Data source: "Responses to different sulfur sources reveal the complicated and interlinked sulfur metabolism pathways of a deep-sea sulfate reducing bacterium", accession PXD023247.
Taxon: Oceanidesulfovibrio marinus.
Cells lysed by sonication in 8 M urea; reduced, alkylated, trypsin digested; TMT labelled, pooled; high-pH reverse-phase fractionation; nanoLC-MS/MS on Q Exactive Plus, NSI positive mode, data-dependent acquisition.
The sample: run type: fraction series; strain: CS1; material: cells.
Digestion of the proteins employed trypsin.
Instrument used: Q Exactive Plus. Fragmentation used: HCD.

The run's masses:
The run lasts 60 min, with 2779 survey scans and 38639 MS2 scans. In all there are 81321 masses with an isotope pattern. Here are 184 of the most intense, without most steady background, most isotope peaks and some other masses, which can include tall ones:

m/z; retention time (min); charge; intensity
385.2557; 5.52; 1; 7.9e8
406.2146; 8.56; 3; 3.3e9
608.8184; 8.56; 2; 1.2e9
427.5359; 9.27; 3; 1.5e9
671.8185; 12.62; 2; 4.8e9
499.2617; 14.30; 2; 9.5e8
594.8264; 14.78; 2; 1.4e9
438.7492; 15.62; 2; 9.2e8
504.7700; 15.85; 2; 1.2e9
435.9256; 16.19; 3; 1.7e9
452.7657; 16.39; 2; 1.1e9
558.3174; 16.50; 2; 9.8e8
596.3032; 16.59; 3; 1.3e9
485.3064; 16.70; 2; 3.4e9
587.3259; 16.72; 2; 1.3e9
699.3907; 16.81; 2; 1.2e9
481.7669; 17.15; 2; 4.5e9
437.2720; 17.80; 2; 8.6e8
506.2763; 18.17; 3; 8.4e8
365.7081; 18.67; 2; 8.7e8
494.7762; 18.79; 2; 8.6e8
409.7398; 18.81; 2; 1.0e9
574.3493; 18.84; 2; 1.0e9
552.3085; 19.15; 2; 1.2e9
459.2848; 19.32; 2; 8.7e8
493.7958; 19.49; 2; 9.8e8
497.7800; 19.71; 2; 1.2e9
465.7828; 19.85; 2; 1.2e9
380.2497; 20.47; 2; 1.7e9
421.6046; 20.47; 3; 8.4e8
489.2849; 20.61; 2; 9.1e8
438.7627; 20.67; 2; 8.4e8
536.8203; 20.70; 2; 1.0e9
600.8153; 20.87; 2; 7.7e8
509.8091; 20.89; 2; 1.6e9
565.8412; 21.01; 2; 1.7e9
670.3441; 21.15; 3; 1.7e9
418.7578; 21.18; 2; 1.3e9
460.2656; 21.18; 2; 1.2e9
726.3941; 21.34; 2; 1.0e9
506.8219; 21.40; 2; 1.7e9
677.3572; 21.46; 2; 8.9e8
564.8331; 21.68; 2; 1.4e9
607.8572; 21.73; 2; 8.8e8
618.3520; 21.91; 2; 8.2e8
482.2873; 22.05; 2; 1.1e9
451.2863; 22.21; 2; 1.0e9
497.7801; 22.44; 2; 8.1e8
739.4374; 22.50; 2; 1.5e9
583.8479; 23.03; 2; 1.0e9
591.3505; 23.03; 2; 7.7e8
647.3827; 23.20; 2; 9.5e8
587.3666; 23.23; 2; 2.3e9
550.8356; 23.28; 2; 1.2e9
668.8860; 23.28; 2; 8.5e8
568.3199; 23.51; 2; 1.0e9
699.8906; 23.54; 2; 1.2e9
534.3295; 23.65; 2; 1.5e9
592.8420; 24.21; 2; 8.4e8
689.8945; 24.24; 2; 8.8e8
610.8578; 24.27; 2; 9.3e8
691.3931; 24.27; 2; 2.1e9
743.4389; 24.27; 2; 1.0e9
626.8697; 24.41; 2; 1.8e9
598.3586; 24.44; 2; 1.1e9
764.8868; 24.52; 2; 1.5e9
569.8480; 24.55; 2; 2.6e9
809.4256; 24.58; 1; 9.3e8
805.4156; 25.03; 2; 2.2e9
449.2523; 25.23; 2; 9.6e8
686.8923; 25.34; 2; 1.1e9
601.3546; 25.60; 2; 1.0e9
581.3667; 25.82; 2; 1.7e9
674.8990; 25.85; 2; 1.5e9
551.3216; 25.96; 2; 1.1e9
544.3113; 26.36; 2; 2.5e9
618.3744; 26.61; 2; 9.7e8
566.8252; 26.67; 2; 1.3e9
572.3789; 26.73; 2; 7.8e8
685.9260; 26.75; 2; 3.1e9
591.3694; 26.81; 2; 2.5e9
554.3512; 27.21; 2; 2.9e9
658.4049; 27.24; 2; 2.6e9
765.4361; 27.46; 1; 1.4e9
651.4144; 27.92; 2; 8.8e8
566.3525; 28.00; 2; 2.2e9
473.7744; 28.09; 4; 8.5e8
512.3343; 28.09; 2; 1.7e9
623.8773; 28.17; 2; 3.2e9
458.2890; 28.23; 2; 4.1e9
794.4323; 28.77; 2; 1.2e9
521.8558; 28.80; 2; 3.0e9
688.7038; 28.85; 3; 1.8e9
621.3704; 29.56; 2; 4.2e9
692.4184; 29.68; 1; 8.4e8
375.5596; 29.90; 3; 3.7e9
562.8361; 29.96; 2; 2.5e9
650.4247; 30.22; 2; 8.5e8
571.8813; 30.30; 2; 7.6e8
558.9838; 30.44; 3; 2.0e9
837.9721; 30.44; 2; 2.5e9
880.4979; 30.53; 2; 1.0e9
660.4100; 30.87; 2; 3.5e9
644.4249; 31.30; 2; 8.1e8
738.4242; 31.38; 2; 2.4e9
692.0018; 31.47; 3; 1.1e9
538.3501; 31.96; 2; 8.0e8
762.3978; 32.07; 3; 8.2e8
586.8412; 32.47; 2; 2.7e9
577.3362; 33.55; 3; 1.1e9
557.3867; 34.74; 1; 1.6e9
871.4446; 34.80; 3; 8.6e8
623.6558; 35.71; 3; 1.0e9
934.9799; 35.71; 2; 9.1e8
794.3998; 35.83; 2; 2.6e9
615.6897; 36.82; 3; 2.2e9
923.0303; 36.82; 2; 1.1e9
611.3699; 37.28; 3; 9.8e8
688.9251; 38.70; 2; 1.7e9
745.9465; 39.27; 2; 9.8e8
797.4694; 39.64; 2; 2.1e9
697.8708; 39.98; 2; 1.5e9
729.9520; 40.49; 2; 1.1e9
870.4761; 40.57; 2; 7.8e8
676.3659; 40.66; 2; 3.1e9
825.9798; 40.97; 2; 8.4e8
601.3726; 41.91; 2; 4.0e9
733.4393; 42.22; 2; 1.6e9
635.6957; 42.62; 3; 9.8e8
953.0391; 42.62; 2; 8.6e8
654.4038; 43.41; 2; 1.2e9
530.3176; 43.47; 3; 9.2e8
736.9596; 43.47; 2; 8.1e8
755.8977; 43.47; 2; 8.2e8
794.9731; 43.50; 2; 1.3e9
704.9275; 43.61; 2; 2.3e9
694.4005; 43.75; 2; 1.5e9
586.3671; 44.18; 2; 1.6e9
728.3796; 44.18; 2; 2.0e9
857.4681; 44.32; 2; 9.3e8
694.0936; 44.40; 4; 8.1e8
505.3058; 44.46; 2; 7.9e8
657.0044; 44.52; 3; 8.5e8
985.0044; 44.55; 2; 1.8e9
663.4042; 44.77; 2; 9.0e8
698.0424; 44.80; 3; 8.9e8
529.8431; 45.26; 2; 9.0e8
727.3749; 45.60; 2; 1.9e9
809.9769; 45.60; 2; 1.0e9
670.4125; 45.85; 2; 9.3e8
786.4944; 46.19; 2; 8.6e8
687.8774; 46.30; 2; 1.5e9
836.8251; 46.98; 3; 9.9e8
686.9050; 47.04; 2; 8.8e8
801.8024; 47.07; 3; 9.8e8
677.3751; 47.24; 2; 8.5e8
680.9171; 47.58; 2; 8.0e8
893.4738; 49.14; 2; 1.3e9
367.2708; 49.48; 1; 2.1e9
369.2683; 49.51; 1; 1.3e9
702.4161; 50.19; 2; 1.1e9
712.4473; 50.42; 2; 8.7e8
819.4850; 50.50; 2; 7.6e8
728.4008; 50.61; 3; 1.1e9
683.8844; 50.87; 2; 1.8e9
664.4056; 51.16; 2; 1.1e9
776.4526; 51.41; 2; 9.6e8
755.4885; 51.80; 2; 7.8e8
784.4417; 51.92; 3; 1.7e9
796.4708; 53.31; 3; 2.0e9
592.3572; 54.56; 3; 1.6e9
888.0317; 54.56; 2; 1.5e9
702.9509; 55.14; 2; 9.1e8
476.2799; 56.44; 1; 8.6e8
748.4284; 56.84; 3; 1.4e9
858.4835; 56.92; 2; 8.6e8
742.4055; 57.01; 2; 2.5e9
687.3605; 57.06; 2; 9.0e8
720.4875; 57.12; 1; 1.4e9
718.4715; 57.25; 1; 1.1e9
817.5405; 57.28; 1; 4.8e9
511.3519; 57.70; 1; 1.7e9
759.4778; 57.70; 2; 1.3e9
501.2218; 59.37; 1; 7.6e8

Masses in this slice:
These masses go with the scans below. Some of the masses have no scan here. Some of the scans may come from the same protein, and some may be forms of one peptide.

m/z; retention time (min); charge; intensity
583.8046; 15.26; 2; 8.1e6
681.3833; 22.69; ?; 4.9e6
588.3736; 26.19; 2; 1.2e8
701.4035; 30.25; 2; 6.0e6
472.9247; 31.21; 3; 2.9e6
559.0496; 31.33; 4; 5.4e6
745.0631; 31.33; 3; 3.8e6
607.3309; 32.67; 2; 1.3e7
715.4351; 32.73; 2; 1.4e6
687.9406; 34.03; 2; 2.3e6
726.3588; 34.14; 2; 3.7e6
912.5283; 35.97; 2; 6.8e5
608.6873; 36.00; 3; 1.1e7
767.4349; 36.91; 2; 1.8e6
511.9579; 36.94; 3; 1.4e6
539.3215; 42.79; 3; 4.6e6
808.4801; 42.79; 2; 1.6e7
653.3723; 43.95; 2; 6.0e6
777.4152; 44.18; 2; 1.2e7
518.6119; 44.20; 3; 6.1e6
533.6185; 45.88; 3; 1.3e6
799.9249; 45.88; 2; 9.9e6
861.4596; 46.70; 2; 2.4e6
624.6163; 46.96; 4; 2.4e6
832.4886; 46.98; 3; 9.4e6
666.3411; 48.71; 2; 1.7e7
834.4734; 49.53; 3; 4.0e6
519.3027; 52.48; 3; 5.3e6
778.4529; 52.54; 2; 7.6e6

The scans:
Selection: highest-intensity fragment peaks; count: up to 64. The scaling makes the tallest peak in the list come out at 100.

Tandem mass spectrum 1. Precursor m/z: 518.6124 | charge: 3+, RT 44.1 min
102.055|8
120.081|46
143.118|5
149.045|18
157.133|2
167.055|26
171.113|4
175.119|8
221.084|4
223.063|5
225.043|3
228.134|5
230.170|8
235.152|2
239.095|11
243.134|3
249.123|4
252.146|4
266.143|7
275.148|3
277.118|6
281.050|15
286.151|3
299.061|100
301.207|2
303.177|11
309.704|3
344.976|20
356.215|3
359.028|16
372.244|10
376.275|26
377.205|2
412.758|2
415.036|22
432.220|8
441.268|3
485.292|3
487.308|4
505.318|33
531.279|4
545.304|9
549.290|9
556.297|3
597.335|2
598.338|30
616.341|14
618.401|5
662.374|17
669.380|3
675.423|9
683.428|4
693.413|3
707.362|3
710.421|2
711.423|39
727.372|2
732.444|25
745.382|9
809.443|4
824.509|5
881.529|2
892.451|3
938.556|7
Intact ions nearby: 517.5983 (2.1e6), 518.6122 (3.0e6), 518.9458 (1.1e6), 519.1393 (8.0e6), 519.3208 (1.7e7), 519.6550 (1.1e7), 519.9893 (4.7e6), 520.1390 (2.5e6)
Marked peaks:
| m/z | ion |
|---|---|
| 120.081 | imm. F |
| 662.374 | b4 |
| 616.341 | y5 |
| 303.177 | y2 |
| 545.304 | y4 |
| 549.290 | b3 |
| 745.382 | y6 |
| 175.119 | y1 |
| 432.220 | y3 |
| 230.170 | tag ion |
| 102.055 | imm. E |
| 531.279 | b3-18 |
| 809.443 | b5 |
| 892.451 | y7 |
| 485.292 | b3-64 |
| 286.151 | y2-17 |
| 727.372 | y6-18 |
| 377.205 | b1 |
Potential peptides:
1. [TMT6plex]-M[Oxidation]ATLFEALEQR (prob. 99%)
Protein: Uncharacterized protein (E8L03_05565, A0ABX6NFP7)
Likely also present: [TMT6plex]-AAPELLGGLEK[TMT6plex], 3+, precursor 519.32. Ions: b2 372.244, y1 376.275, y2 505.318, b4 598.338, y3 618.401, y4 675.423, b5 711.423, y5 732.444, b6 824.509, b7 881.529, b8 938.556

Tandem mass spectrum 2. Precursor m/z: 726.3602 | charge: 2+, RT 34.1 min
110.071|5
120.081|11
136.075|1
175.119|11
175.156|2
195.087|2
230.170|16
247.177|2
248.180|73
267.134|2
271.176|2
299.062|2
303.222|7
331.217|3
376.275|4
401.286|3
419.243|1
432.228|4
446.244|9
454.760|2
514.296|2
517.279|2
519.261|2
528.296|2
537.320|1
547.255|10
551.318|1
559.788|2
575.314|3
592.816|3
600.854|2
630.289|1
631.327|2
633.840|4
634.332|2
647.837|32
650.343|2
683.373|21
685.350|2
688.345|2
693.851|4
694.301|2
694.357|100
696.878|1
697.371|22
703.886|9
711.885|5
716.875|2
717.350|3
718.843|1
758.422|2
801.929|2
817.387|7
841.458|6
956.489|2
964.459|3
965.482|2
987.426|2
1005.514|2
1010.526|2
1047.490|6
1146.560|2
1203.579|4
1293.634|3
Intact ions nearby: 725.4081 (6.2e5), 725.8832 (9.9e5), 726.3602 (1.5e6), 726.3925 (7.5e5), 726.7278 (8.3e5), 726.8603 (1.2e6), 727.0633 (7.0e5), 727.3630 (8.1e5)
Marked peaks:
| m/z | ion |
|---|---|
| 694.357 | precursor-64(2+) |
| 230.170 | tag ion |
| 175.119 | y1 |
| 547.255 | b3 |
| 841.458 | y7-64 |
| 432.228 | b2 |
| 401.286 | y3 |
| 717.350 | precursor-18(2+) |
| 519.261 | a3 |
| 987.426 | b7-64 |
| 271.176 | y2-17 |
| 956.489 | y8-64 |
| 758.422 | y6 |
| 630.289 | b4-64 |
Potential peptides:
1. [TMT6plex]-SDDM[Oxidation]PMELLR (prob. 90%)
Protein: Uncharacterized protein (E8L03_05565, A0ABX6NFP7)

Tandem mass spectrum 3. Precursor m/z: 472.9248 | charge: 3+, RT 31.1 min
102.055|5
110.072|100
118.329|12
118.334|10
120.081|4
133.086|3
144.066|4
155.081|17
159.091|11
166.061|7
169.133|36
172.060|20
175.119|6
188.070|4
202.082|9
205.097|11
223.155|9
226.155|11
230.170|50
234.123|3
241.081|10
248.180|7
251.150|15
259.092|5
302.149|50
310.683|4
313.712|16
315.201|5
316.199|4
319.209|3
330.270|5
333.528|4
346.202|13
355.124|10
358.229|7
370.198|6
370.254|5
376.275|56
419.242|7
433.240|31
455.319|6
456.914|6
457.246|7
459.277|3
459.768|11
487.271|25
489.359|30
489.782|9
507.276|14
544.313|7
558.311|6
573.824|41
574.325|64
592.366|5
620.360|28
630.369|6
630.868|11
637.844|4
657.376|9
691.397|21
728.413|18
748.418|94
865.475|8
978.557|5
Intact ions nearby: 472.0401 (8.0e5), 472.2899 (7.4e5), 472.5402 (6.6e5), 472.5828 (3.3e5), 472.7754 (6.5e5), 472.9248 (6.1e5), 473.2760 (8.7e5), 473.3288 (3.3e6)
Marked peaks:
| m/z | ion |
|---|---|
| 110.072 | imm. H |
| 230.170 | tag ion |
| 302.149 | y2 |
| 433.240 | b7(2+) |
| 487.271 | b3 |
| 728.413 | b6 |
| 159.091 | imm. W |
| 205.097 | y1 |
| 489.782 | b8(2+) |
| 657.376 | b5 |
| 865.475 | b7 |
| 358.229 | b2 |
| 558.311 | b9(2+) |
| 102.055 | imm. E |
| 978.557 | b8 |
| 459.277 | a3 |
Potential peptides:
1. [TMT6plex]-GAEIGAHLHPW (prob. 99%)
Protein: Uncharacterized protein (E8L03_05565, A0ABX6NFP7)

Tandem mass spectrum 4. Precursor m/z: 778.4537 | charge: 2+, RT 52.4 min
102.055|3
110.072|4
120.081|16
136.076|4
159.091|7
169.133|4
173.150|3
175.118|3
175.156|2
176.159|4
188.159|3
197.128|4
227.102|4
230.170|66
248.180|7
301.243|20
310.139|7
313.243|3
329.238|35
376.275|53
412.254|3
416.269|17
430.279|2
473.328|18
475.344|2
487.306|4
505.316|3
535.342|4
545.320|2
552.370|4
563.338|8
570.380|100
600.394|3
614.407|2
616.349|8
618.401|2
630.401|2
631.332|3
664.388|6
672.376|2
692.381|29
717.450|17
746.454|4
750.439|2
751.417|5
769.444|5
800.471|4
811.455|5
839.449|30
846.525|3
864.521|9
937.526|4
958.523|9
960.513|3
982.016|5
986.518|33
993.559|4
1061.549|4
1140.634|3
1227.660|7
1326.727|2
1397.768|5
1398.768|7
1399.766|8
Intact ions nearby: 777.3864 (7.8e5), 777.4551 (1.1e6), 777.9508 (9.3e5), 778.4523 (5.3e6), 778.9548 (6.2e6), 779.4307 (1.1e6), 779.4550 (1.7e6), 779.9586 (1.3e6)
Marked peaks:
| m/z | ion |
|---|---|
| 570.380 | y3 |
| 230.170 | tag ion |
| 376.275 | y1 |
| 329.238 | b1 |
| 986.518 | b6 |
| 839.449 | b5 |
| 692.381 | b4 |
| 301.243 | a1 |
| 473.328 | y2 |
| 717.450 | y4 |
| 416.269 | b2 |
| 120.081 | imm. F |
| 864.521 | y5 |
| 958.523 | a6 |
| 563.338 | b3 |
| 1227.660 | y8 |
| 664.388 | a4 |
| 769.444 | precursor-18(2+) |
| 811.455 | a5 |
| 535.342 | a3 |
| 552.370 | y3-18 |
| 993.559 | y6 |
| 102.055 | imm. E |
| 1140.634 | y7 |
Potential peptides:
1. [TMT6plex]-VSFEFFPPK[TMT6plex] (prob. 99%)
Protein: Methylenetetrahydrofolate reductase (metF, A0A6P1ZMM6)

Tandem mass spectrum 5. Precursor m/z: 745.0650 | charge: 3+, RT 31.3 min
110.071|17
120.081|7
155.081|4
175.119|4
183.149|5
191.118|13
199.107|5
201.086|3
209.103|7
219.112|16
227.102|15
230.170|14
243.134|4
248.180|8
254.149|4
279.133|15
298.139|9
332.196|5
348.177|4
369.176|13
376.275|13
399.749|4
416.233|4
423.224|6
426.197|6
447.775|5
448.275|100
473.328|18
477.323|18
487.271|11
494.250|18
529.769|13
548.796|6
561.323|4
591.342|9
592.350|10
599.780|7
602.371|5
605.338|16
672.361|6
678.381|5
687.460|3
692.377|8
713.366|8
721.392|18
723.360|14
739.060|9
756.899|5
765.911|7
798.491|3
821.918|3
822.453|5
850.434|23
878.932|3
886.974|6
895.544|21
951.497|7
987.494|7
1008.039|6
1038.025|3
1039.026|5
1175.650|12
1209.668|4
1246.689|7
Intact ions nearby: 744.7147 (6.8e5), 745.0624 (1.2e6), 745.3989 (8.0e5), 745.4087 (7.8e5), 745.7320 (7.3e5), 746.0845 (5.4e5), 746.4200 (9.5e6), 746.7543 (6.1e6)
Marked peaks:
| m/z | ion |
|---|---|
| 850.434 | y5 |
| 721.392 | y4 |
| 477.323 | y2 |
| 494.250 | y6(2+) |
| 110.071 | imm. H |
| 219.112 | b2 |
| 230.170 | tag ion |
| 529.769 | y7(2+) |
| 191.118 | a2 |
| 376.275 | y1 |
| 1175.650 | b8 |
| 592.350 | y3 |
| 739.060 | precursor-18(3+) |
| 692.377 | b10(2+) |
| 1246.689 | b9 |
| 951.497 | y12(2+) |
| 120.081 | imm. F |
| 987.494 | y6 |
| 765.911 | y9(2+) |
| 886.974 | y11(2+) |
| 672.361 | y13(3+) |
| 1008.039 | y13(2+) |
| 756.899 | b11(2+) |
| 332.196 | b3 |
| 822.453 | y10(2+) |
| 878.932 | b13(2+) |
Potential peptides:
1. AFLEELK[TMT6plex]DAHEEDTK[TMT6plex] (prob. 99%)
Protein: Methylenetetrahydrofolate reductase (metF, A0A6P1ZMM6)

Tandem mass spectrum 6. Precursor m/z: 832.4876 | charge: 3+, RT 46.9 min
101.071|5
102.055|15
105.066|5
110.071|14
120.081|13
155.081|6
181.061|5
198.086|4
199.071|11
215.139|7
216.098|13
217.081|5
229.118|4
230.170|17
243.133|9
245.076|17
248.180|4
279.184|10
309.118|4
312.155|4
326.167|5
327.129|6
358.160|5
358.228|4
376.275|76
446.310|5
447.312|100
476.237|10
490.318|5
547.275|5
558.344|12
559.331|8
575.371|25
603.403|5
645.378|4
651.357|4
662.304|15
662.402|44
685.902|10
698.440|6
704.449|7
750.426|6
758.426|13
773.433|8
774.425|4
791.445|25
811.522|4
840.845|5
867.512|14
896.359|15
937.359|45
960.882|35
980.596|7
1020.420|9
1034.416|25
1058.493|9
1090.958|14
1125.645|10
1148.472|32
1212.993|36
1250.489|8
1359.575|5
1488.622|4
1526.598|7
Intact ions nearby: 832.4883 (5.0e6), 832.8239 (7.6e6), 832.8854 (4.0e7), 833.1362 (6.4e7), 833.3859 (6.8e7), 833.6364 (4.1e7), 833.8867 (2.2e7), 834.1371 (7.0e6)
Marked peaks:
| m/z | ion |
|---|---|
| 376.275 | y1 |
| 230.170 | tag ion |
| 102.055 | imm. E |
| 867.512 | y5 |
| 110.071 | imm. H |
| 758.426 | b14(2+) |
| 1125.645 | b10 |
| 685.902 | y10(2+) |
| 559.331 | y7(2+) |
| 704.449 | y4 |
| 980.596 | y6 |
| 698.440 | b5 |
| 603.403 | y3 |
| 490.318 | y2 |
| 101.071 | imm. Q |
| 811.522 | b6 |
| 358.228 | b1 |
Potential peptides:
1. [TMT6plex]-QVAGLLEGGAPGVHLYTLNK[TMT6plex] (prob. 99%)
Protein: Methylenetetrahydrofolate reductase (metF, A0A6P1ZMM6)
Likely also present: [TMT6plex]-MDADC[Carbamidomethyl]DPTDFEHQEFLDEIESQAK[TMT6plex], 4+, precursor 832.88. Ions: y2 447.312, b2 476.237, b3 547.275, y3 575.371, b4 662.304, y4 662.402, y5 791.445, b6 937.359, b7 1034.416, b9 1250.489, b11 1526.598

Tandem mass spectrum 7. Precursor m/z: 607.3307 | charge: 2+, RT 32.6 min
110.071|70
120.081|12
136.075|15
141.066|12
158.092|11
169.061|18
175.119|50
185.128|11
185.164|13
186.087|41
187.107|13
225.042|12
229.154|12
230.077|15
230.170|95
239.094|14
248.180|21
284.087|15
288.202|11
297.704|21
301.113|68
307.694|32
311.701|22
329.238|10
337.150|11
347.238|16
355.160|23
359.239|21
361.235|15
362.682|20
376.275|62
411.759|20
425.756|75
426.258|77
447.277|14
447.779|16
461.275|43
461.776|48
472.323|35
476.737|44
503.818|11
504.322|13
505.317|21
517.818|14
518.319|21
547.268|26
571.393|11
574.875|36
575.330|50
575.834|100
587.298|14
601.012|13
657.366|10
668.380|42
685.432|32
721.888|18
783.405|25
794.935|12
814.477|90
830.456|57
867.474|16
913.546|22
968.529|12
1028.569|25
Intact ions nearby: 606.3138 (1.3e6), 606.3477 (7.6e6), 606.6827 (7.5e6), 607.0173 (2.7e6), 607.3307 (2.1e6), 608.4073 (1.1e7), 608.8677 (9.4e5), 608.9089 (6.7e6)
Marked peaks:
| m/z | ion |
|---|---|
| 814.477 | y7 |
| 301.113 | b3 |
| 175.119 | y1 |
| 186.087 | b2 |
| 472.323 | y4 |
| 685.432 | y6 |
| 1028.569 | y9 |
| 913.546 | y8 |
| 359.239 | y3 |
| 169.061 | b2-17 |
| 284.087 | b3-17 |
| 571.393 | y5 |
| 158.092 | a2 |
| 288.202 | y2 |
Potential peptides:
1. ANDVENVLALR (prob. 99%)
Protein: Methylenetetrahydrofolate reductase (metF, A0A6P1ZMM6)

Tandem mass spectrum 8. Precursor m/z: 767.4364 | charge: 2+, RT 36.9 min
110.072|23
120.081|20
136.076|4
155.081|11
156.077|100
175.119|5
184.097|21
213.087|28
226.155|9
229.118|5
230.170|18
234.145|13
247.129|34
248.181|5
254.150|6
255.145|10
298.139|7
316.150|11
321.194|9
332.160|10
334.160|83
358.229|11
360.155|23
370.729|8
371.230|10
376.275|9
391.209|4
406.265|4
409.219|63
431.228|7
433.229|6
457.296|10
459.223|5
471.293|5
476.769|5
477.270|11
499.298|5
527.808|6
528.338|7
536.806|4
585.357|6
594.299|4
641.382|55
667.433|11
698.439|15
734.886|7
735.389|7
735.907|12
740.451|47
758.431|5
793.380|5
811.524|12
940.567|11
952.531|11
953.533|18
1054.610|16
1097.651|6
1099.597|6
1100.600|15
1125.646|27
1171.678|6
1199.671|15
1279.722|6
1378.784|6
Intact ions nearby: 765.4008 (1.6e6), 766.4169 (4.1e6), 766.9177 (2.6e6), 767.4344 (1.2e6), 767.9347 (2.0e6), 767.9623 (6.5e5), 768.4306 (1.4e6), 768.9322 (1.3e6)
Compared with scan 6, the neutral mass is about 961.58 Da lighter. Recurring here: that scan's b1, b5, b6 and b10.
Marked peaks:
| m/z | ion |
|---|---|
| 156.077 | y1 |
| 409.219 | y4 |
| 1125.646 | b10 |
| 110.072 | imm. H |
| 230.170 | tag ion |
| 1054.610 | b9 |
| 698.439 | b5 |
| 811.524 | b6 |
| 940.567 | b7 |
| 358.229 | b1 |
| 457.296 | b2 |
| 255.145 | y2 |
| 528.338 | b3 |
| 1378.784 | b13 |
| 585.357 | b4 |
| 1097.651 | a10 |
| 1279.722 | b12 |
| 254.150 | int(PGV) |
| 758.431 | precursor-18(2+) |
| 594.299 | y7 |
| 391.209 | y4-18 |
Potential peptides:
1. [TMT6plex]-QVAGLLEGGAPGVH (prob. 99%)
Protein: Methylenetetrahydrofolate reductase (metF, A0A6P1ZMM6)

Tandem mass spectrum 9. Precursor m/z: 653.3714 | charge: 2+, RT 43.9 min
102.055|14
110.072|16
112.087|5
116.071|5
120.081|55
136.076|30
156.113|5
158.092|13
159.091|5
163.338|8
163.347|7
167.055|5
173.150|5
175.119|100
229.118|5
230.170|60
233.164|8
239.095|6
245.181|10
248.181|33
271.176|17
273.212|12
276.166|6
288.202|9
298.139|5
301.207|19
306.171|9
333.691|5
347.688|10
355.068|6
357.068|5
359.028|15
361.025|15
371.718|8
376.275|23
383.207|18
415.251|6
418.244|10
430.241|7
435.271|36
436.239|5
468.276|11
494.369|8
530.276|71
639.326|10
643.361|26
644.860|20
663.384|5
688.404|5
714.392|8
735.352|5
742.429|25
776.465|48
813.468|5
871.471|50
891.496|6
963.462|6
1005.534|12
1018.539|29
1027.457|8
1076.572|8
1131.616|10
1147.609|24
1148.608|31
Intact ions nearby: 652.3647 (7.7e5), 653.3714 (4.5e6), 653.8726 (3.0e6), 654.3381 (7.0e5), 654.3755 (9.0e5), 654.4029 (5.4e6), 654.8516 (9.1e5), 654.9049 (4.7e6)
Marked peaks:
| m/z | ion |
|---|---|
| 175.119 | y1 |
| 530.276 | b3 |
| 230.170 | tag ion |
| 120.081 | imm. F |
| 871.471 | b6 |
| 776.465 | y6 |
| 435.271 | y3 |
| 1018.539 | b7 |
| 643.361 | b4 |
| 742.429 | b5 |
| 644.860 | precursor-17(2+) |
| 301.207 | b1 |
| 271.176 | y2-17 |
| 102.055 | imm. E |
| 158.092 | y1-17 |
| 273.212 | a1 |
| 1005.534 | y8 |
| 418.244 | y3-17 |
| 1131.616 | b8 |
| 288.202 | y2 |
| 415.251 | b2 |
| 891.496 | y7 |
| 112.087 | imm. R-17 |
| 229.118 | int(DL) |
| 663.384 | y5 |
Potential peptides:
1. [TMT6plex]-ANDLVEFIR (prob. 99%)
Protein: Methylenetetrahydrofolate reductase (metF, A0A6P1ZMM6)

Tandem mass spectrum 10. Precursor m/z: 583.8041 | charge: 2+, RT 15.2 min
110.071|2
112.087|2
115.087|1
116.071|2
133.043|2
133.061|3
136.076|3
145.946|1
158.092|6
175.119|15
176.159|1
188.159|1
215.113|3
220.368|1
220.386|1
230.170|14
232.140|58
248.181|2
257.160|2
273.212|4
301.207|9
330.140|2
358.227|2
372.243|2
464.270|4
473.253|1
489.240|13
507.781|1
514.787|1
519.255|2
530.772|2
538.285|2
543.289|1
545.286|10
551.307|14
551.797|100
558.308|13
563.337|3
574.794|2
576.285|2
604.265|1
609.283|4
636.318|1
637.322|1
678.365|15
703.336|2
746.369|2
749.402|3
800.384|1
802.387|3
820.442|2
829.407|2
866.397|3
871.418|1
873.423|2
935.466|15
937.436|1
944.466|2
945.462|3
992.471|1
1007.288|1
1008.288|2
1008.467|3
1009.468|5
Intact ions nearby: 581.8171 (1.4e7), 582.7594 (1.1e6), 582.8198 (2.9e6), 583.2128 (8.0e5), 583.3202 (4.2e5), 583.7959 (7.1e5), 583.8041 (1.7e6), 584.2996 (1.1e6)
Marked peaks:
| m/z | ion |
|---|---|
| 232.140 | y2 |
| 678.365 | b4 |
| 935.466 | b7 |
| 175.119 | y1 |
| 230.170 | tag ion |
| 489.240 | y5 |
| 301.207 | b1 |
| 158.092 | y1-17 |
| 464.270 | b2 |
| 273.212 | a1 |
| 749.402 | b5 |
| 215.113 | y2-17 |
| 563.337 | b3 |
| 136.076 | imm. Y |
| 866.397 | y8 |
| 112.087 | imm. R-17 |
| 574.794 | precursor-18(2+) |
| 820.442 | b6 |
| 330.140 | y3-17 |
| 703.336 | y7 |
| 604.265 | y6 |
Potential peptides:
1. [TMT6plex]-AYVDAADGR (prob. 99%)
Protein: Dihydrodipicolinate synthase family protein (E8L03_07540, A0ABX6NDW4)

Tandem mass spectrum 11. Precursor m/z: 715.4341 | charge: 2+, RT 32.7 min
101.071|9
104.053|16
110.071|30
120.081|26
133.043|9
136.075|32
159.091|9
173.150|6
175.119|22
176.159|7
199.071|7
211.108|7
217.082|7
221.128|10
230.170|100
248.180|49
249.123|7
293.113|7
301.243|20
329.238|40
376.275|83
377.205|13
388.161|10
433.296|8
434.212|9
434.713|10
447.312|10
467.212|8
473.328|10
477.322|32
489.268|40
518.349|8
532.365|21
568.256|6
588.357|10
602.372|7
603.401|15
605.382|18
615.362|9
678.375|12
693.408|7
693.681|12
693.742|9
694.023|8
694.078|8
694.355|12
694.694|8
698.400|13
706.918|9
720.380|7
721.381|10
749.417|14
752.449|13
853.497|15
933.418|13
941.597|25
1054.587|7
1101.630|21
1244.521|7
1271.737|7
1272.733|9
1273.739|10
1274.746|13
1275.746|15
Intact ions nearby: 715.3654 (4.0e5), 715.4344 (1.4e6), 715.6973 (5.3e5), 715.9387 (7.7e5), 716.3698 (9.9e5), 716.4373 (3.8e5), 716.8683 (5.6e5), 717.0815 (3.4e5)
Marked peaks:
| m/z | ion |
|---|---|
| 230.170 | tag ion |
| 376.275 | y1 |
| 489.268 | b2 |
| 329.238 | b1 |
| 941.597 | y7 |
| 1101.630 | y8 |
| 532.365 | y3 |
| 301.243 | a1 |
| 603.401 | y4 |
| 706.918 | precursor-17(2+) |
| 101.071 | imm. Q |
| 133.043 | imm. C(cam) |
| 1054.587 | b8 |
Potential peptides:
1. [TMT6plex]-VC[Carbamidomethyl]PQLAGVK[TMT6plex] (prob. 99%)
Protein: Dihydrodipicolinate synthase family protein (E8L03_07540, A0ABX6NDW4)

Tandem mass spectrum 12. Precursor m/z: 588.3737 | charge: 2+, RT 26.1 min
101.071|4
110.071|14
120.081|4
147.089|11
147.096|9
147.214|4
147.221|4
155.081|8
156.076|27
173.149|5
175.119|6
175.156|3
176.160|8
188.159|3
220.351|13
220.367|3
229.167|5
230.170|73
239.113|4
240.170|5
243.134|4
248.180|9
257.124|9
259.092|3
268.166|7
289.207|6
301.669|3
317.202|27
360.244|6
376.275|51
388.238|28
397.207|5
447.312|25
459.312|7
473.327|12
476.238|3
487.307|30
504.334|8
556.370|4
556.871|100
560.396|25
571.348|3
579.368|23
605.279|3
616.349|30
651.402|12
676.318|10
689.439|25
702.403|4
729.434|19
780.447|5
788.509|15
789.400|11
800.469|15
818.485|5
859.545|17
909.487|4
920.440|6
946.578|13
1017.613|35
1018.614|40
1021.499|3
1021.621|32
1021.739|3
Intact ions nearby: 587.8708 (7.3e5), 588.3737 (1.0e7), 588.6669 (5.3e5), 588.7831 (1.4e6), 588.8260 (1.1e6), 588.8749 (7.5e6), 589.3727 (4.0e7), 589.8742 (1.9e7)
Marked peaks:
| m/z | ion |
|---|---|
| 230.170 | tag ion |
| 376.275 | y1 |
| 616.349 | b4 |
| 487.307 | b3 |
| 388.238 | b2 |
| 317.202 | b1 |
| 560.396 | y3 |
| 689.439 | y4 |
| 447.312 | y2 |
| 579.368 | precursor-18(2+) |
| 729.434 | b5 |
| 859.545 | y6 |
| 788.509 | y5 |
| 800.469 | b6 |
| 459.312 | a3 |
| 360.244 | a2 |
| 289.207 | a1 |
Potential peptides:
1. [TMT6plex]-SAVELAK[TMT6plex] (prob. 99%)
Protein: ATP-dependent protease subunit HslV (hslV, A0ABX6NDV0)

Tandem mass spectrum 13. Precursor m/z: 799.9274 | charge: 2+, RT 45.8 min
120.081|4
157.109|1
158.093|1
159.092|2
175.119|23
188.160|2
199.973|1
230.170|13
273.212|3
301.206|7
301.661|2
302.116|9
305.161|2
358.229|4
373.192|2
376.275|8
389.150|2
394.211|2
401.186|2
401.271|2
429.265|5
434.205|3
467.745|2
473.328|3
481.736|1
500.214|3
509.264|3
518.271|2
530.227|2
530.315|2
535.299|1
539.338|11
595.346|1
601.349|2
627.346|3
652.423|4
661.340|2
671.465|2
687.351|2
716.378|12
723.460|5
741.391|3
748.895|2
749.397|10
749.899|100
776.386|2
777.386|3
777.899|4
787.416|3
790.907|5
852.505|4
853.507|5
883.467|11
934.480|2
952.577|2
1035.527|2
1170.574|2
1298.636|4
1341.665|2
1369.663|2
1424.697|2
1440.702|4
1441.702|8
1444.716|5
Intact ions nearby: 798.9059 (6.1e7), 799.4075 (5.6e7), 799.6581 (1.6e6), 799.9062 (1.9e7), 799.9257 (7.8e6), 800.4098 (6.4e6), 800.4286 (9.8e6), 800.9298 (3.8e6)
Marked peaks:
| m/z | ion |
|---|---|
| 175.119 | y1 |
| 230.170 | tag ion |
| 716.378 | b6 |
| 883.467 | y7 |
| 301.206 | b1 |
| 429.265 | b3 |
| 1298.636 | y12 |
| 358.229 | b2 |
| 120.081 | imm. F |
| 434.205 | y3-17 |
| 273.212 | a1 |
| 787.416 | b7 |
| 401.271 | a3 |
| 934.480 | b8 |
| 1170.574 | y10 |
| 530.315 | b4 |
| 1035.527 | b9 |
| 601.349 | b5 |
| 158.093 | y1-17 |
| 157.109 | y1-18 |
Potential peptides:
1. [TMT6plex]-AGATADAFTLFER (prob. 99%)
Protein: ATP-dependent protease subunit HslV (hslV, A0ABX6NDV0)

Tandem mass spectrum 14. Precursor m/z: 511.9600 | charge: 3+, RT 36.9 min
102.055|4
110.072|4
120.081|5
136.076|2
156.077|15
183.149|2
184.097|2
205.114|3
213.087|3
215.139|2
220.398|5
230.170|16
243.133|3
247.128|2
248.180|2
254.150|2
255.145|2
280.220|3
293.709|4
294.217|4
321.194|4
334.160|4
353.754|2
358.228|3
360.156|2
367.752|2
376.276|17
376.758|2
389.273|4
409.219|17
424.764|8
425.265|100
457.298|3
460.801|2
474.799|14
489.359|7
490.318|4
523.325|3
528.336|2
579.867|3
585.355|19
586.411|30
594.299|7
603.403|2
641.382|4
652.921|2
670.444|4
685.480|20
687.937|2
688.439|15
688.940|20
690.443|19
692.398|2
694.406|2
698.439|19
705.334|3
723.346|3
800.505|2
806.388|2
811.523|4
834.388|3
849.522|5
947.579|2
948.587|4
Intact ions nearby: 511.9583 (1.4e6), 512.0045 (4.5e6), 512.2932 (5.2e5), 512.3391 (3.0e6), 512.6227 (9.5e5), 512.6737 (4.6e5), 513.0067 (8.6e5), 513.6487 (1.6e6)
Same neutral mass as scan 8, in a different charge state and at about the same time. Recurring here: scan 8's b3, b4, b5, b6, y1, y2, y4 and y7.
Marked peaks:
| m/z | ion |
|---|---|
| 585.355 | b4 |
| 698.439 | b5 |
| 409.219 | y4 |
| 230.170 | tag ion |
| 156.077 | y1 |
| 594.299 | y7 |
| 110.072 | imm. H |
| 811.523 | b6 |
| 102.055 | imm. E |
| 670.444 | a5 |
| 358.228 | b1 |
| 723.346 | y8 |
| 205.114 | y4(2+) |
| 457.298 | b2 |
| 705.334 | y8-18 |
| 254.150 | int(PGV) |
| 528.336 | b3 |
| 255.145 | y2 |
Potential peptides:
1. [TMT6plex]-QVAGLLEGGAPGVH (prob. 99%)
Protein: Methylenetetrahydrofolate reductase (metF, A0A6P1ZMM6)

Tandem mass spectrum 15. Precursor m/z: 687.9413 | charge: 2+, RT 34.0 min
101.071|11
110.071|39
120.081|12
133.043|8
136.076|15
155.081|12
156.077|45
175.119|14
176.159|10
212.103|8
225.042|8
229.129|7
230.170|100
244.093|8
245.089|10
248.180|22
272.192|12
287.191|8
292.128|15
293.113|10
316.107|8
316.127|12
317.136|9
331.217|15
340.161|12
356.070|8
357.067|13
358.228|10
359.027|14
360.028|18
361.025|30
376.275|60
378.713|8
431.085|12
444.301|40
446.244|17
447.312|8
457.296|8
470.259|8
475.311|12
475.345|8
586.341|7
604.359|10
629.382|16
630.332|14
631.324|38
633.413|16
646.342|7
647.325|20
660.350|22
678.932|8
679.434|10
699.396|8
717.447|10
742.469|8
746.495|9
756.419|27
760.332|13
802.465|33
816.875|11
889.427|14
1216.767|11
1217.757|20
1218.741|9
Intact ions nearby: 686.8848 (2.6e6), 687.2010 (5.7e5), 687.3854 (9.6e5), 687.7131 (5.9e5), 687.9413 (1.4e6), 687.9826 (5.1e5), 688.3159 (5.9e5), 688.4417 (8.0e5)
Marked peaks:
| m/z | ion |
|---|---|
| 230.170 | tag ion |
| 376.275 | y1 |
| 444.301 | b2 |
| 629.382 | b4 |
| 331.217 | b1 |
| 101.071 | imm. Q |
| 679.434 | precursor-18(2+) iso1 |
| 746.495 | y5 |
| 475.345 | y2 |
| 678.932 | precursor-18(2+) |
Potential peptides:
1. [TMT6plex]-TLGQSIAVK[TMT6plex] (prob. 85%)
2. [TMT6plex]-TLGQISAVK[TMT6plex] (prob. 10%)
These differ by one swap of neighbours.
Protein: ATP-dependent protease subunit HslV (hslV, A0ABX6NDV0)

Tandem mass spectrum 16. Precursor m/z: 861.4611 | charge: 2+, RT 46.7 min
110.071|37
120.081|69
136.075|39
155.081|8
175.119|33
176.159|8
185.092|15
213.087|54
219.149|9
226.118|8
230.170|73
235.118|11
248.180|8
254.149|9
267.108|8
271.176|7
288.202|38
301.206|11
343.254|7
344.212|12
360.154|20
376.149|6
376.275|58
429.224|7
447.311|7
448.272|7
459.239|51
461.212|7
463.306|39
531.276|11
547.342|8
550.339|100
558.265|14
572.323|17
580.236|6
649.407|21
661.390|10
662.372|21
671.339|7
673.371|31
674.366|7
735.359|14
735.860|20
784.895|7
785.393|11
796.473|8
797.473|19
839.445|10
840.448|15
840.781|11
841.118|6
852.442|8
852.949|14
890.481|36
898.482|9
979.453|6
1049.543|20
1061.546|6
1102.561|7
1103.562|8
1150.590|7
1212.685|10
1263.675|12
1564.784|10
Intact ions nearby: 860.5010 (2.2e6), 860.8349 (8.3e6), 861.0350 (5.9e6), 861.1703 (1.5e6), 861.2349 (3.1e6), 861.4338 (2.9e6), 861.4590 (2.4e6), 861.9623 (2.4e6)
Marked peaks:
| m/z | ion |
|---|---|
| 230.170 | tag ion |
| 459.239 | b2 |
| 136.075 | imm. Y |
| 288.202 | y2 |
| 175.119 | y1 |
| 673.371 | b4 |
| 1049.543 | y8 |
| 572.323 | b3 |
| 852.949 | precursor-17(2+) |
| 1263.675 | y10 |
| 344.212 | b1 |
| 898.482 | b6 |
| 1150.590 | y9 |
| 271.176 | y2-17 |
| 1061.546 | b7 |
Potential peptides:
1. [TMT6plex]-NDLTPQYLMELR (prob. 99%)
Protein: Dihydrodipicolinate synthase family protein (E8L03_07540, A0ABX6NDW4)

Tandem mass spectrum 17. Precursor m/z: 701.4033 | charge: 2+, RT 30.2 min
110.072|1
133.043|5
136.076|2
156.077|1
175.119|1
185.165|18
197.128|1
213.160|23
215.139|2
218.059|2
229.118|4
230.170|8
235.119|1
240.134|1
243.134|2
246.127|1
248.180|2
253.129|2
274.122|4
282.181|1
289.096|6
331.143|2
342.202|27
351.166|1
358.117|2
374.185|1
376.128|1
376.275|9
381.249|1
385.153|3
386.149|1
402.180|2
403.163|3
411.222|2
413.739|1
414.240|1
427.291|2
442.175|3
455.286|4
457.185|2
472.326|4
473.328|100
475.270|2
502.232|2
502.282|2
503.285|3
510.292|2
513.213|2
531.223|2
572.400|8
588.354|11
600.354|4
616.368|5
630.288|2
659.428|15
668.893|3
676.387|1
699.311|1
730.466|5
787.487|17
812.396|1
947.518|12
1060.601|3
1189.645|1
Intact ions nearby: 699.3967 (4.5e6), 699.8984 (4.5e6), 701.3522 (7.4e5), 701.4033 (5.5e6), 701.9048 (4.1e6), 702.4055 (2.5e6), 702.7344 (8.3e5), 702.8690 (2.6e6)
Marked peaks:
| m/z | ion |
|---|---|
| 473.328 | y2 |
| 342.202 | b3 |
| 213.160 | b2 |
| 185.165 | a2 |
| 787.487 | y6 |
| 659.428 | y4 |
| 947.518 | y7 |
| 376.275 | y1 |
| 572.400 | y3 |
| 230.170 | tag ion |
| 289.096 | int(C[Carbamidomethyl]GA) |
| 730.466 | y5 |
| 133.043 | imm. C(cam) |
| 274.122 | int(LC[Carbamidomethyl]) |
| 229.118 | int(VE) |
| 455.286 | b4 |
| 385.153 | int(ELC[Carbamidomethyl]-18) |
| 403.163 | int(ELC[Carbamidomethyl]) |
| 1060.601 | y8 |
| 402.180 | int(LC[Carbamidomethyl]GA) |
| 502.232 | int(VELC[Carbamidomethyl]) |
| 243.134 | int(EL) |
| 215.139 | int(EL-28) |
| 427.291 | a4 |
| 331.143 | int(LC[Carbamidomethyl]G) |
| 218.059 | int(C[Carbamidomethyl]G) |
| 246.127 | int(LC[Carbamidomethyl]-28) |
| 197.128 | int(VP) |
| 1189.645 | y9 |
| 812.396 | b8-18 |
| 376.128 | int(C[Carbamidomethyl]GAS) |
Potential peptides:
1. IVELC[Carbamidomethyl]GASVPK[TMT6plex] (prob. 99%)
Protein: Methylenetetrahydrofolate reductase (metF, A0A6P1ZMM6)

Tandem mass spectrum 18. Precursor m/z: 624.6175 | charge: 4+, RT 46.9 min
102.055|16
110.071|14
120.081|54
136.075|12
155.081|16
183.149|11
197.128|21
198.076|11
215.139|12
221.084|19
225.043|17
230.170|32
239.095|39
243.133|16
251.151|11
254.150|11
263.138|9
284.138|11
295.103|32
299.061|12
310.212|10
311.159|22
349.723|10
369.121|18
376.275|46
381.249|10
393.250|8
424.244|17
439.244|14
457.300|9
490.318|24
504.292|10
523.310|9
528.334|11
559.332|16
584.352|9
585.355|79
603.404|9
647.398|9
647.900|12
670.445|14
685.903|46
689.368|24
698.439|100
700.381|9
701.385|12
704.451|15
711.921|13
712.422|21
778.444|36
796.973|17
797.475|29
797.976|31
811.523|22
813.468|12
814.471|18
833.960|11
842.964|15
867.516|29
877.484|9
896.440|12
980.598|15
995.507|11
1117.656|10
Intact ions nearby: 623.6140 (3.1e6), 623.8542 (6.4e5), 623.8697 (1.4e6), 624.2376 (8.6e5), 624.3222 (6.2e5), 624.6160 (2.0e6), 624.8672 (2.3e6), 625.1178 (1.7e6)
Same neutral mass as scan 6, at another charge and at about the same time. The peaks in common include scan 6's y1, y2, y3, y4, y5, y6, y7(2+) and y10(2+).
Marked peaks:
| m/z | ion |
|---|---|
| 698.439 | b5 |
| 585.355 | b4 |
| 376.275 | y1 |
| 685.903 | y10(2+) |
| 778.444 | y13(2+) |
| 230.170 | tag ion |
| 867.516 | y5 |
| 490.318 | y2 |
| 811.523 | b6 |
| 197.128 | int(TL-18) |
| 712.422 | y11-18(2+) |
| 243.133 | int(LE) |
| 155.081 | int(PG) |
| 102.055 | imm. E |
| 559.332 | y7(2+) |
| 704.451 | y4 |
| 980.598 | y6 |
| 842.964 | y14(2+) |
| 670.445 | a5 |
| 110.071 | imm. H |
| 136.075 | imm. Y |
| 215.139 | int(TL) |
| 251.151 | int(HL) |
| 528.334 | b3 |
| 833.960 | y14-18(2+) |
| 254.150 | int(PGV) |
| 504.292 | int(PGVHL) |
| 1117.656 | y7 |
| 603.404 | y3 |
| 457.300 | b2 |
Potential peptides:
1. [TMT6plex]-QVAGLLEGGAPGVHLYTLNK[TMT6plex] (prob. 99%)
Protein: Methylenetetrahydrofolate reductase (metF, A0A6P1ZMM6)

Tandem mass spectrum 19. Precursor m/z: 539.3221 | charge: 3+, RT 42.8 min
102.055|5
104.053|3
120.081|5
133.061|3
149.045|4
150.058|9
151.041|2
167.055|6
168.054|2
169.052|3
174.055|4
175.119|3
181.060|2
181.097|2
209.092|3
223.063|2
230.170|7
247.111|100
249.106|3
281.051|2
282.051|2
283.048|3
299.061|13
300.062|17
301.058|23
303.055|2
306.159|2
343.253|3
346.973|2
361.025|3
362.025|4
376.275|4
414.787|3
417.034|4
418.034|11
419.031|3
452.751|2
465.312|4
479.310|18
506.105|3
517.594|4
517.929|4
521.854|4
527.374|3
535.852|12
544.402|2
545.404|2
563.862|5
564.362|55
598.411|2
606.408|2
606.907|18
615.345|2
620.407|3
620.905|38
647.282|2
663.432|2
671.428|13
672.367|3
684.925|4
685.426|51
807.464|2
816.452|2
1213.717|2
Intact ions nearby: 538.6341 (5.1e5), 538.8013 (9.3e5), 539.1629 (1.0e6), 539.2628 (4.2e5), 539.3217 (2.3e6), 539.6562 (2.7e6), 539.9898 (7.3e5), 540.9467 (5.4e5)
Marked peaks:
| m/z | ion |
|---|---|
| 247.111 | y2 |
| 564.362 | b6(2+) |
| 685.426 | b8(2+) |
| 620.905 | b7(2+) |
| 479.310 | b4(2+) |
| 535.852 | b5(2+) |
| 150.058 | y1 |
| 230.170 | tag ion |
| 102.055 | imm. E |
| 343.253 | b1 |
| 104.053 | imm. M |
| 414.787 | b3(2+) |
Potential peptides:
1. [TMT6plex]-LK[TMT6plex]QEIGLEPM (prob. 99%)
Protein: Methylenetetrahydrofolate reductase (metF, A0A6P1ZMM6)

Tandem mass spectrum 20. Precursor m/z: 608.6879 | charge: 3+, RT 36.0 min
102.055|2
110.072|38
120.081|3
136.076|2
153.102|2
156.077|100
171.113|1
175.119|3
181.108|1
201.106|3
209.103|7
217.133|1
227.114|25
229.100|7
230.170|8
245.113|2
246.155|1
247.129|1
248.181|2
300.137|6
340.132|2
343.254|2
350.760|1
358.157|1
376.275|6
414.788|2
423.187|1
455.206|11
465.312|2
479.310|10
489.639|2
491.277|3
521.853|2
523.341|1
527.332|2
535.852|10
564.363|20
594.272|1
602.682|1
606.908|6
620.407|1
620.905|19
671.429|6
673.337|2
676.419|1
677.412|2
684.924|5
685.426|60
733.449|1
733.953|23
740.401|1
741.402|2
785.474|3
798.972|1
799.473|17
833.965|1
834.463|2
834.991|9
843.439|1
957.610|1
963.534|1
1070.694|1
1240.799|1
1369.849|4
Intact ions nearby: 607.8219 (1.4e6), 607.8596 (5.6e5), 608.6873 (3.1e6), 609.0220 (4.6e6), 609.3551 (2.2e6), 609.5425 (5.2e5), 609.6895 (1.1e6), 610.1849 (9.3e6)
Relative to scan 19, the neutral mass is about 208.10 Da heavier. Recurring here: scan 19's b1, b3(2+), b4(2+), b5(2+), b6(2+), b7(2+) and b8(2+). Shifted by that mass: scan 19's y1 to 358.157 (y3 here), y2 to 455.206 (y4 here).
Marked peaks:
| m/z | ion |
|---|---|
| 156.077 | y1 |
| 685.426 | b8(2+) |
| 110.072 | imm. H |
| 227.114 | y2 |
| 733.953 | b9(2+) |
| 564.363 | b6(2+) |
| 620.905 | b7(2+) |
| 799.473 | b10(2+) |
| 455.206 | y4 |
| 479.310 | b4(2+) |
| 535.852 | b5(2+) |
| 834.991 | b11(2+) |
| 230.170 | tag ion |
| 229.100 | int(PM) |
| 209.103 | y2-18 |
| 300.137 | int(PMA) |
| 1369.849 | b8 |
| 201.106 | int(PM-28) |
| 102.055 | imm. E |
| 343.254 | b1 |
| 414.788 | b3(2+) |
| 741.402 | y11(2+) |
| 1240.799 | b7 |
| 602.682 | precursor-18(3+) |
| 358.157 | y3 |
| 350.760 | b2(2+) |
| 957.610 | b4 |
| 676.419 | b8-18(2+) |
| 171.113 | int(IG) |
| 1070.694 | b5 |
Potential peptides:
1. [TMT6plex]-LK[TMT6plex]QEIGLEPMAH (prob. 99%)
Protein: Methylenetetrahydrofolate reductase (metF, A0A6P1ZMM6)

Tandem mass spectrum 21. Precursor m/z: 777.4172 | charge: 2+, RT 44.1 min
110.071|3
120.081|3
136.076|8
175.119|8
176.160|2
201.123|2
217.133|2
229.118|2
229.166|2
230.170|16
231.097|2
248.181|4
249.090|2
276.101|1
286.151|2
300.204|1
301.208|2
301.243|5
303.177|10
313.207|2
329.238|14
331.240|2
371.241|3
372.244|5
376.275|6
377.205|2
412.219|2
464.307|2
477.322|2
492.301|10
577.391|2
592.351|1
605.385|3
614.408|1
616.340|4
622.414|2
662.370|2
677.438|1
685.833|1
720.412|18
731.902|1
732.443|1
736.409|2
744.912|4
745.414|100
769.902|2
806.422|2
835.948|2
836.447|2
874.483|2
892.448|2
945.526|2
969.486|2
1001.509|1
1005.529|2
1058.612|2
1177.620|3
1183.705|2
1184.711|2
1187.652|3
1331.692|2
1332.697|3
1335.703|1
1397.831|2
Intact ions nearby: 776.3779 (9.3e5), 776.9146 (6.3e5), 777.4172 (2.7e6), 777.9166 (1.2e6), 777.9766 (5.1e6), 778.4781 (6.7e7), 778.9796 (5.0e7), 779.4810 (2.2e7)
Same neutral mass as scan 1, in a different charge state and at about the same time. Recurring here: scan 1's b1, b4, y1, y2, y5 and y7.
Marked peaks:
| m/z | ion |
|---|---|
| 745.414 | precursor-64(2+) |
| 230.170 | tag ion |
| 303.177 | y2 |
| 175.119 | y1 |
| 616.340 | y5 |
| 1187.652 | b9-64 |
| 1177.620 | y10 |
| 120.081 | imm. F |
| 1005.529 | y8 |
| 874.483 | b6-64 |
| 945.526 | b7-64 |
| 286.151 | y2-17 |
| 377.205 | b1 |
| 662.370 | b4 |
| 1058.612 | b8-64 |
| 892.448 | y7 |
Potential peptides:
1. [TMT6plex]-M[Oxidation]ATLFEALEQR (prob. 90%)
Protein: Uncharacterized protein (E8L03_05565, A0ABX6NFP7)

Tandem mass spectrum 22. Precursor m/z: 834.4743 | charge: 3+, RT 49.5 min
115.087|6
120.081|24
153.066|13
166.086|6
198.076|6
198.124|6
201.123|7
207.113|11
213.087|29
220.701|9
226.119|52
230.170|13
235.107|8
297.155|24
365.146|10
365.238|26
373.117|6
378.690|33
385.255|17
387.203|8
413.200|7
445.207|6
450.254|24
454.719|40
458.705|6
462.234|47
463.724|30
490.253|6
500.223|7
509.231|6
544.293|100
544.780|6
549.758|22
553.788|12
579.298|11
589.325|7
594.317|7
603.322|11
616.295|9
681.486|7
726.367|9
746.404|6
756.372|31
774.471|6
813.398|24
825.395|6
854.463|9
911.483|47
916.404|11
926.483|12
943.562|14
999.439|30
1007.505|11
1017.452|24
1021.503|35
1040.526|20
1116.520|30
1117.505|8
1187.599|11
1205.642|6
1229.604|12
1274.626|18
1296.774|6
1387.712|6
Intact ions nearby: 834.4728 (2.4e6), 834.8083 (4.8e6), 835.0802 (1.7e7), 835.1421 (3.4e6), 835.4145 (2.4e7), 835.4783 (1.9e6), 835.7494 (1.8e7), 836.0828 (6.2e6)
Marked peaks:
| m/z | ion |
|---|---|
| 120.081 | imm. F |
| 943.562 | b12(2+) |
| 230.170 | tag ion |
| 553.788 | b7(2+) |
| 603.322 | b8(2+) |
| 854.463 | b5-18 |
| 616.295 | y6 |
| 594.317 | b8-18(2+) |
| 544.780 | b7-18(2+) |
| 1296.774 | y10 |
| 1205.642 | b8 |
Potential peptides:
1. [TMT6plex]-RLEDEFSVPLLK[TMT6plex]PVEASN (prob. 60%)
2. something else (prob. 40%)
Protein: Dihydrodipicolinate synthase family protein (E8L03_07540, A0ABX6NDW4), if the peptide is right

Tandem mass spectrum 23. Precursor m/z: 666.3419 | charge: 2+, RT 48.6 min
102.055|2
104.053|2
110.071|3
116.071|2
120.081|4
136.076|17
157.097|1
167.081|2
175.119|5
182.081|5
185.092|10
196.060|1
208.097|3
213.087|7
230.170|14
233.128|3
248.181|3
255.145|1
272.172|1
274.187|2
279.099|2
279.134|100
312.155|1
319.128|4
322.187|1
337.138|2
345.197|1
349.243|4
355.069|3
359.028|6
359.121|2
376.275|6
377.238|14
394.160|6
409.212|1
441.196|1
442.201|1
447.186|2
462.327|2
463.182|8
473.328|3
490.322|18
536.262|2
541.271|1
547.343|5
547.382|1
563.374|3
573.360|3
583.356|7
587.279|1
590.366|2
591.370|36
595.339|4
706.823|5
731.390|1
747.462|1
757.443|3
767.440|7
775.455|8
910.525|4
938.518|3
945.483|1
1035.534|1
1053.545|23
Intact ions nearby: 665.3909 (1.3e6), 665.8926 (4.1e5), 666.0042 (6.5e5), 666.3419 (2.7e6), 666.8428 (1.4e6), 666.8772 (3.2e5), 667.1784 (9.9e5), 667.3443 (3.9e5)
Marked peaks:
| m/z | ion |
|---|---|
| 279.134 | y2 |
| 591.370 | b3 |
| 1053.545 | b7 |
| 490.322 | b2 |
| 136.076 | imm. Y |
| 230.170 | tag ion |
| 377.238 | b1 |
| 185.092 | int(PS) |
| 463.182 | int(PSYD) |
| 775.455 | b5 |
| 213.087 | int(DP) |
| 394.160 | y3 |
| 182.081 | y1 |
| 120.081 | imm. F |
| 910.525 | a6 |
| 349.243 | a1 |
| 573.360 | b3-18 |
| 757.443 | b5-18 |
| 563.374 | a3 |
| 938.518 | b6 |
| 462.327 | a2 |
| 279.099 | int(YD) |
| 167.081 | int(PS-18) |
| 157.097 | int(PS-28) |
| 1035.534 | b7-18 |
| 747.462 | a5 |
Potential peptides:
1. [TMT6plex]-FLTPSYDPY (prob. 99%)
Protein: Uncharacterized protein (E8L03_05565, A0ABX6NFP7)

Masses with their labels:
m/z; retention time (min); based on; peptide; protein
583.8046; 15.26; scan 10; [TMT6plex]-AYVDAADGR; Dihydrodipicolinate synthase family protein (A0ABX6NDW4)
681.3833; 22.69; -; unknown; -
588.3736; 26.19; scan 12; [TMT6plex]-SAVELAK[TMT6plex]; hslV
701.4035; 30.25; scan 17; IVELC[Carbamidomethyl]GASVPK[TMT6plex]; metF
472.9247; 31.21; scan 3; [TMT6plex]-GAEIGAHLHPW; Uncharacterized protein (A0ABX6NFP7)
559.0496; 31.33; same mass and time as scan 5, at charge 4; AFLEELK[TMT6plex]DAHEEDTK[TMT6plex]; metF
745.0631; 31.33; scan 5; AFLEELK[TMT6plex]DAHEEDTK[TMT6plex]; metF
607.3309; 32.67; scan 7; ANDVENVLALR; metF
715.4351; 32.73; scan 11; [TMT6plex]-VC[Carbamidomethyl]PQLAGVK[TMT6plex]; Dihydrodipicolinate synthase family protein (A0ABX6NDW4)
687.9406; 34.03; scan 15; [TMT6plex]-TLGQSIAVK[TMT6plex]; hslV
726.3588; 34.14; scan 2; [TMT6plex]-SDDM[Oxidation]PMELLR; Uncharacterized protein (A0ABX6NFP7)
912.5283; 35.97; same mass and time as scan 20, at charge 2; [TMT6plex]-LK[TMT6plex]QEIGLEPMAH; metF
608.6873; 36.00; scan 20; [TMT6plex]-LK[TMT6plex]QEIGLEPMAH; metF
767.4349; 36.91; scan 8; [TMT6plex]-QVAGLLEGGAPGVH; metF
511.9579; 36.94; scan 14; [TMT6plex]-QVAGLLEGGAPGVH; metF
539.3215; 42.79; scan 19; [TMT6plex]-LK[TMT6plex]QEIGLEPM; metF
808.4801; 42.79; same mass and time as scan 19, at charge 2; [TMT6plex]-LK[TMT6plex]QEIGLEPM; metF
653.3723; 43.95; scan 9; [TMT6plex]-ANDLVEFIR; metF
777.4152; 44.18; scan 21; [TMT6plex]-M[Oxidation]ATLFEALEQR; Uncharacterized protein (A0ABX6NFP7)
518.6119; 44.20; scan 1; [TMT6plex]-M[Oxidation]ATLFEALEQR; Uncharacterized protein (A0ABX6NFP7)
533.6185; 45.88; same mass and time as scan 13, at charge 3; [TMT6plex]-AGATADAFTLFER; hslV
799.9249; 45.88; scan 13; [TMT6plex]-AGATADAFTLFER; hslV
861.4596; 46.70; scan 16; [TMT6plex]-NDLTPQYLMELR; Dihydrodipicolinate synthase family protein (A0ABX6NDW4)
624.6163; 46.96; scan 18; [TMT6plex]-QVAGLLEGGAPGVHLYTLNK[TMT6plex]; metF
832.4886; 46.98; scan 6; [TMT6plex]-QVAGLLEGGAPGVHLYTLNK[TMT6plex]; metF
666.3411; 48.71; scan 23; [TMT6plex]-FLTPSYDPY; Uncharacterized protein (A0ABX6NFP7)
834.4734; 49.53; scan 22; [TMT6plex]-RLEDEFSVPLLK[TMT6plex]PVEASN (uncertain); Dihydrodipicolinate synthase family protein (A0ABX6NDW4), if the peptide is right
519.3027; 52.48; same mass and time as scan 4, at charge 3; [TMT6plex]-VSFEFFPPK[TMT6plex]; metF
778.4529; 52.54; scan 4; [TMT6plex]-VSFEFFPPK[TMT6plex]; metF

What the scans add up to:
- Scans 1, 2, 3, 21 and 23: 4 peptides of Uncharacterized protein (E8L03_05565, A0ABX6NFP7). These scans cover residues 72-82, 97-106, 109-119 and 166-174 of its 311 residues.
- Scans 4, 5, 6, 7, 8, 9, 14, 17, 18, 19 and 20: 9 peptides of Methylenetetrahydrofolate reductase (metF, A0A6P1ZMM6). These scans cover residues 14-22, 66-77, 97-107, 127-135, 219-244 and 266-285 of its 309 residues.
- Scans 10, 11 and 16: 3 peptides of Dihydrodipicolinate synthase family protein (E8L03_07540, A0ABX6NDW4). These scans cover residues 66-74, 146-157 and 159-167 of its 310 residues. Scan 22 may belong here too.
- Scans 12, 13 and 15: 3 peptides of ATP-dependent protease subunit HslV (hslV, A0ABX6NDV0). These scans cover residues 33-41, 60-72 and 87-93 of its 186 residues.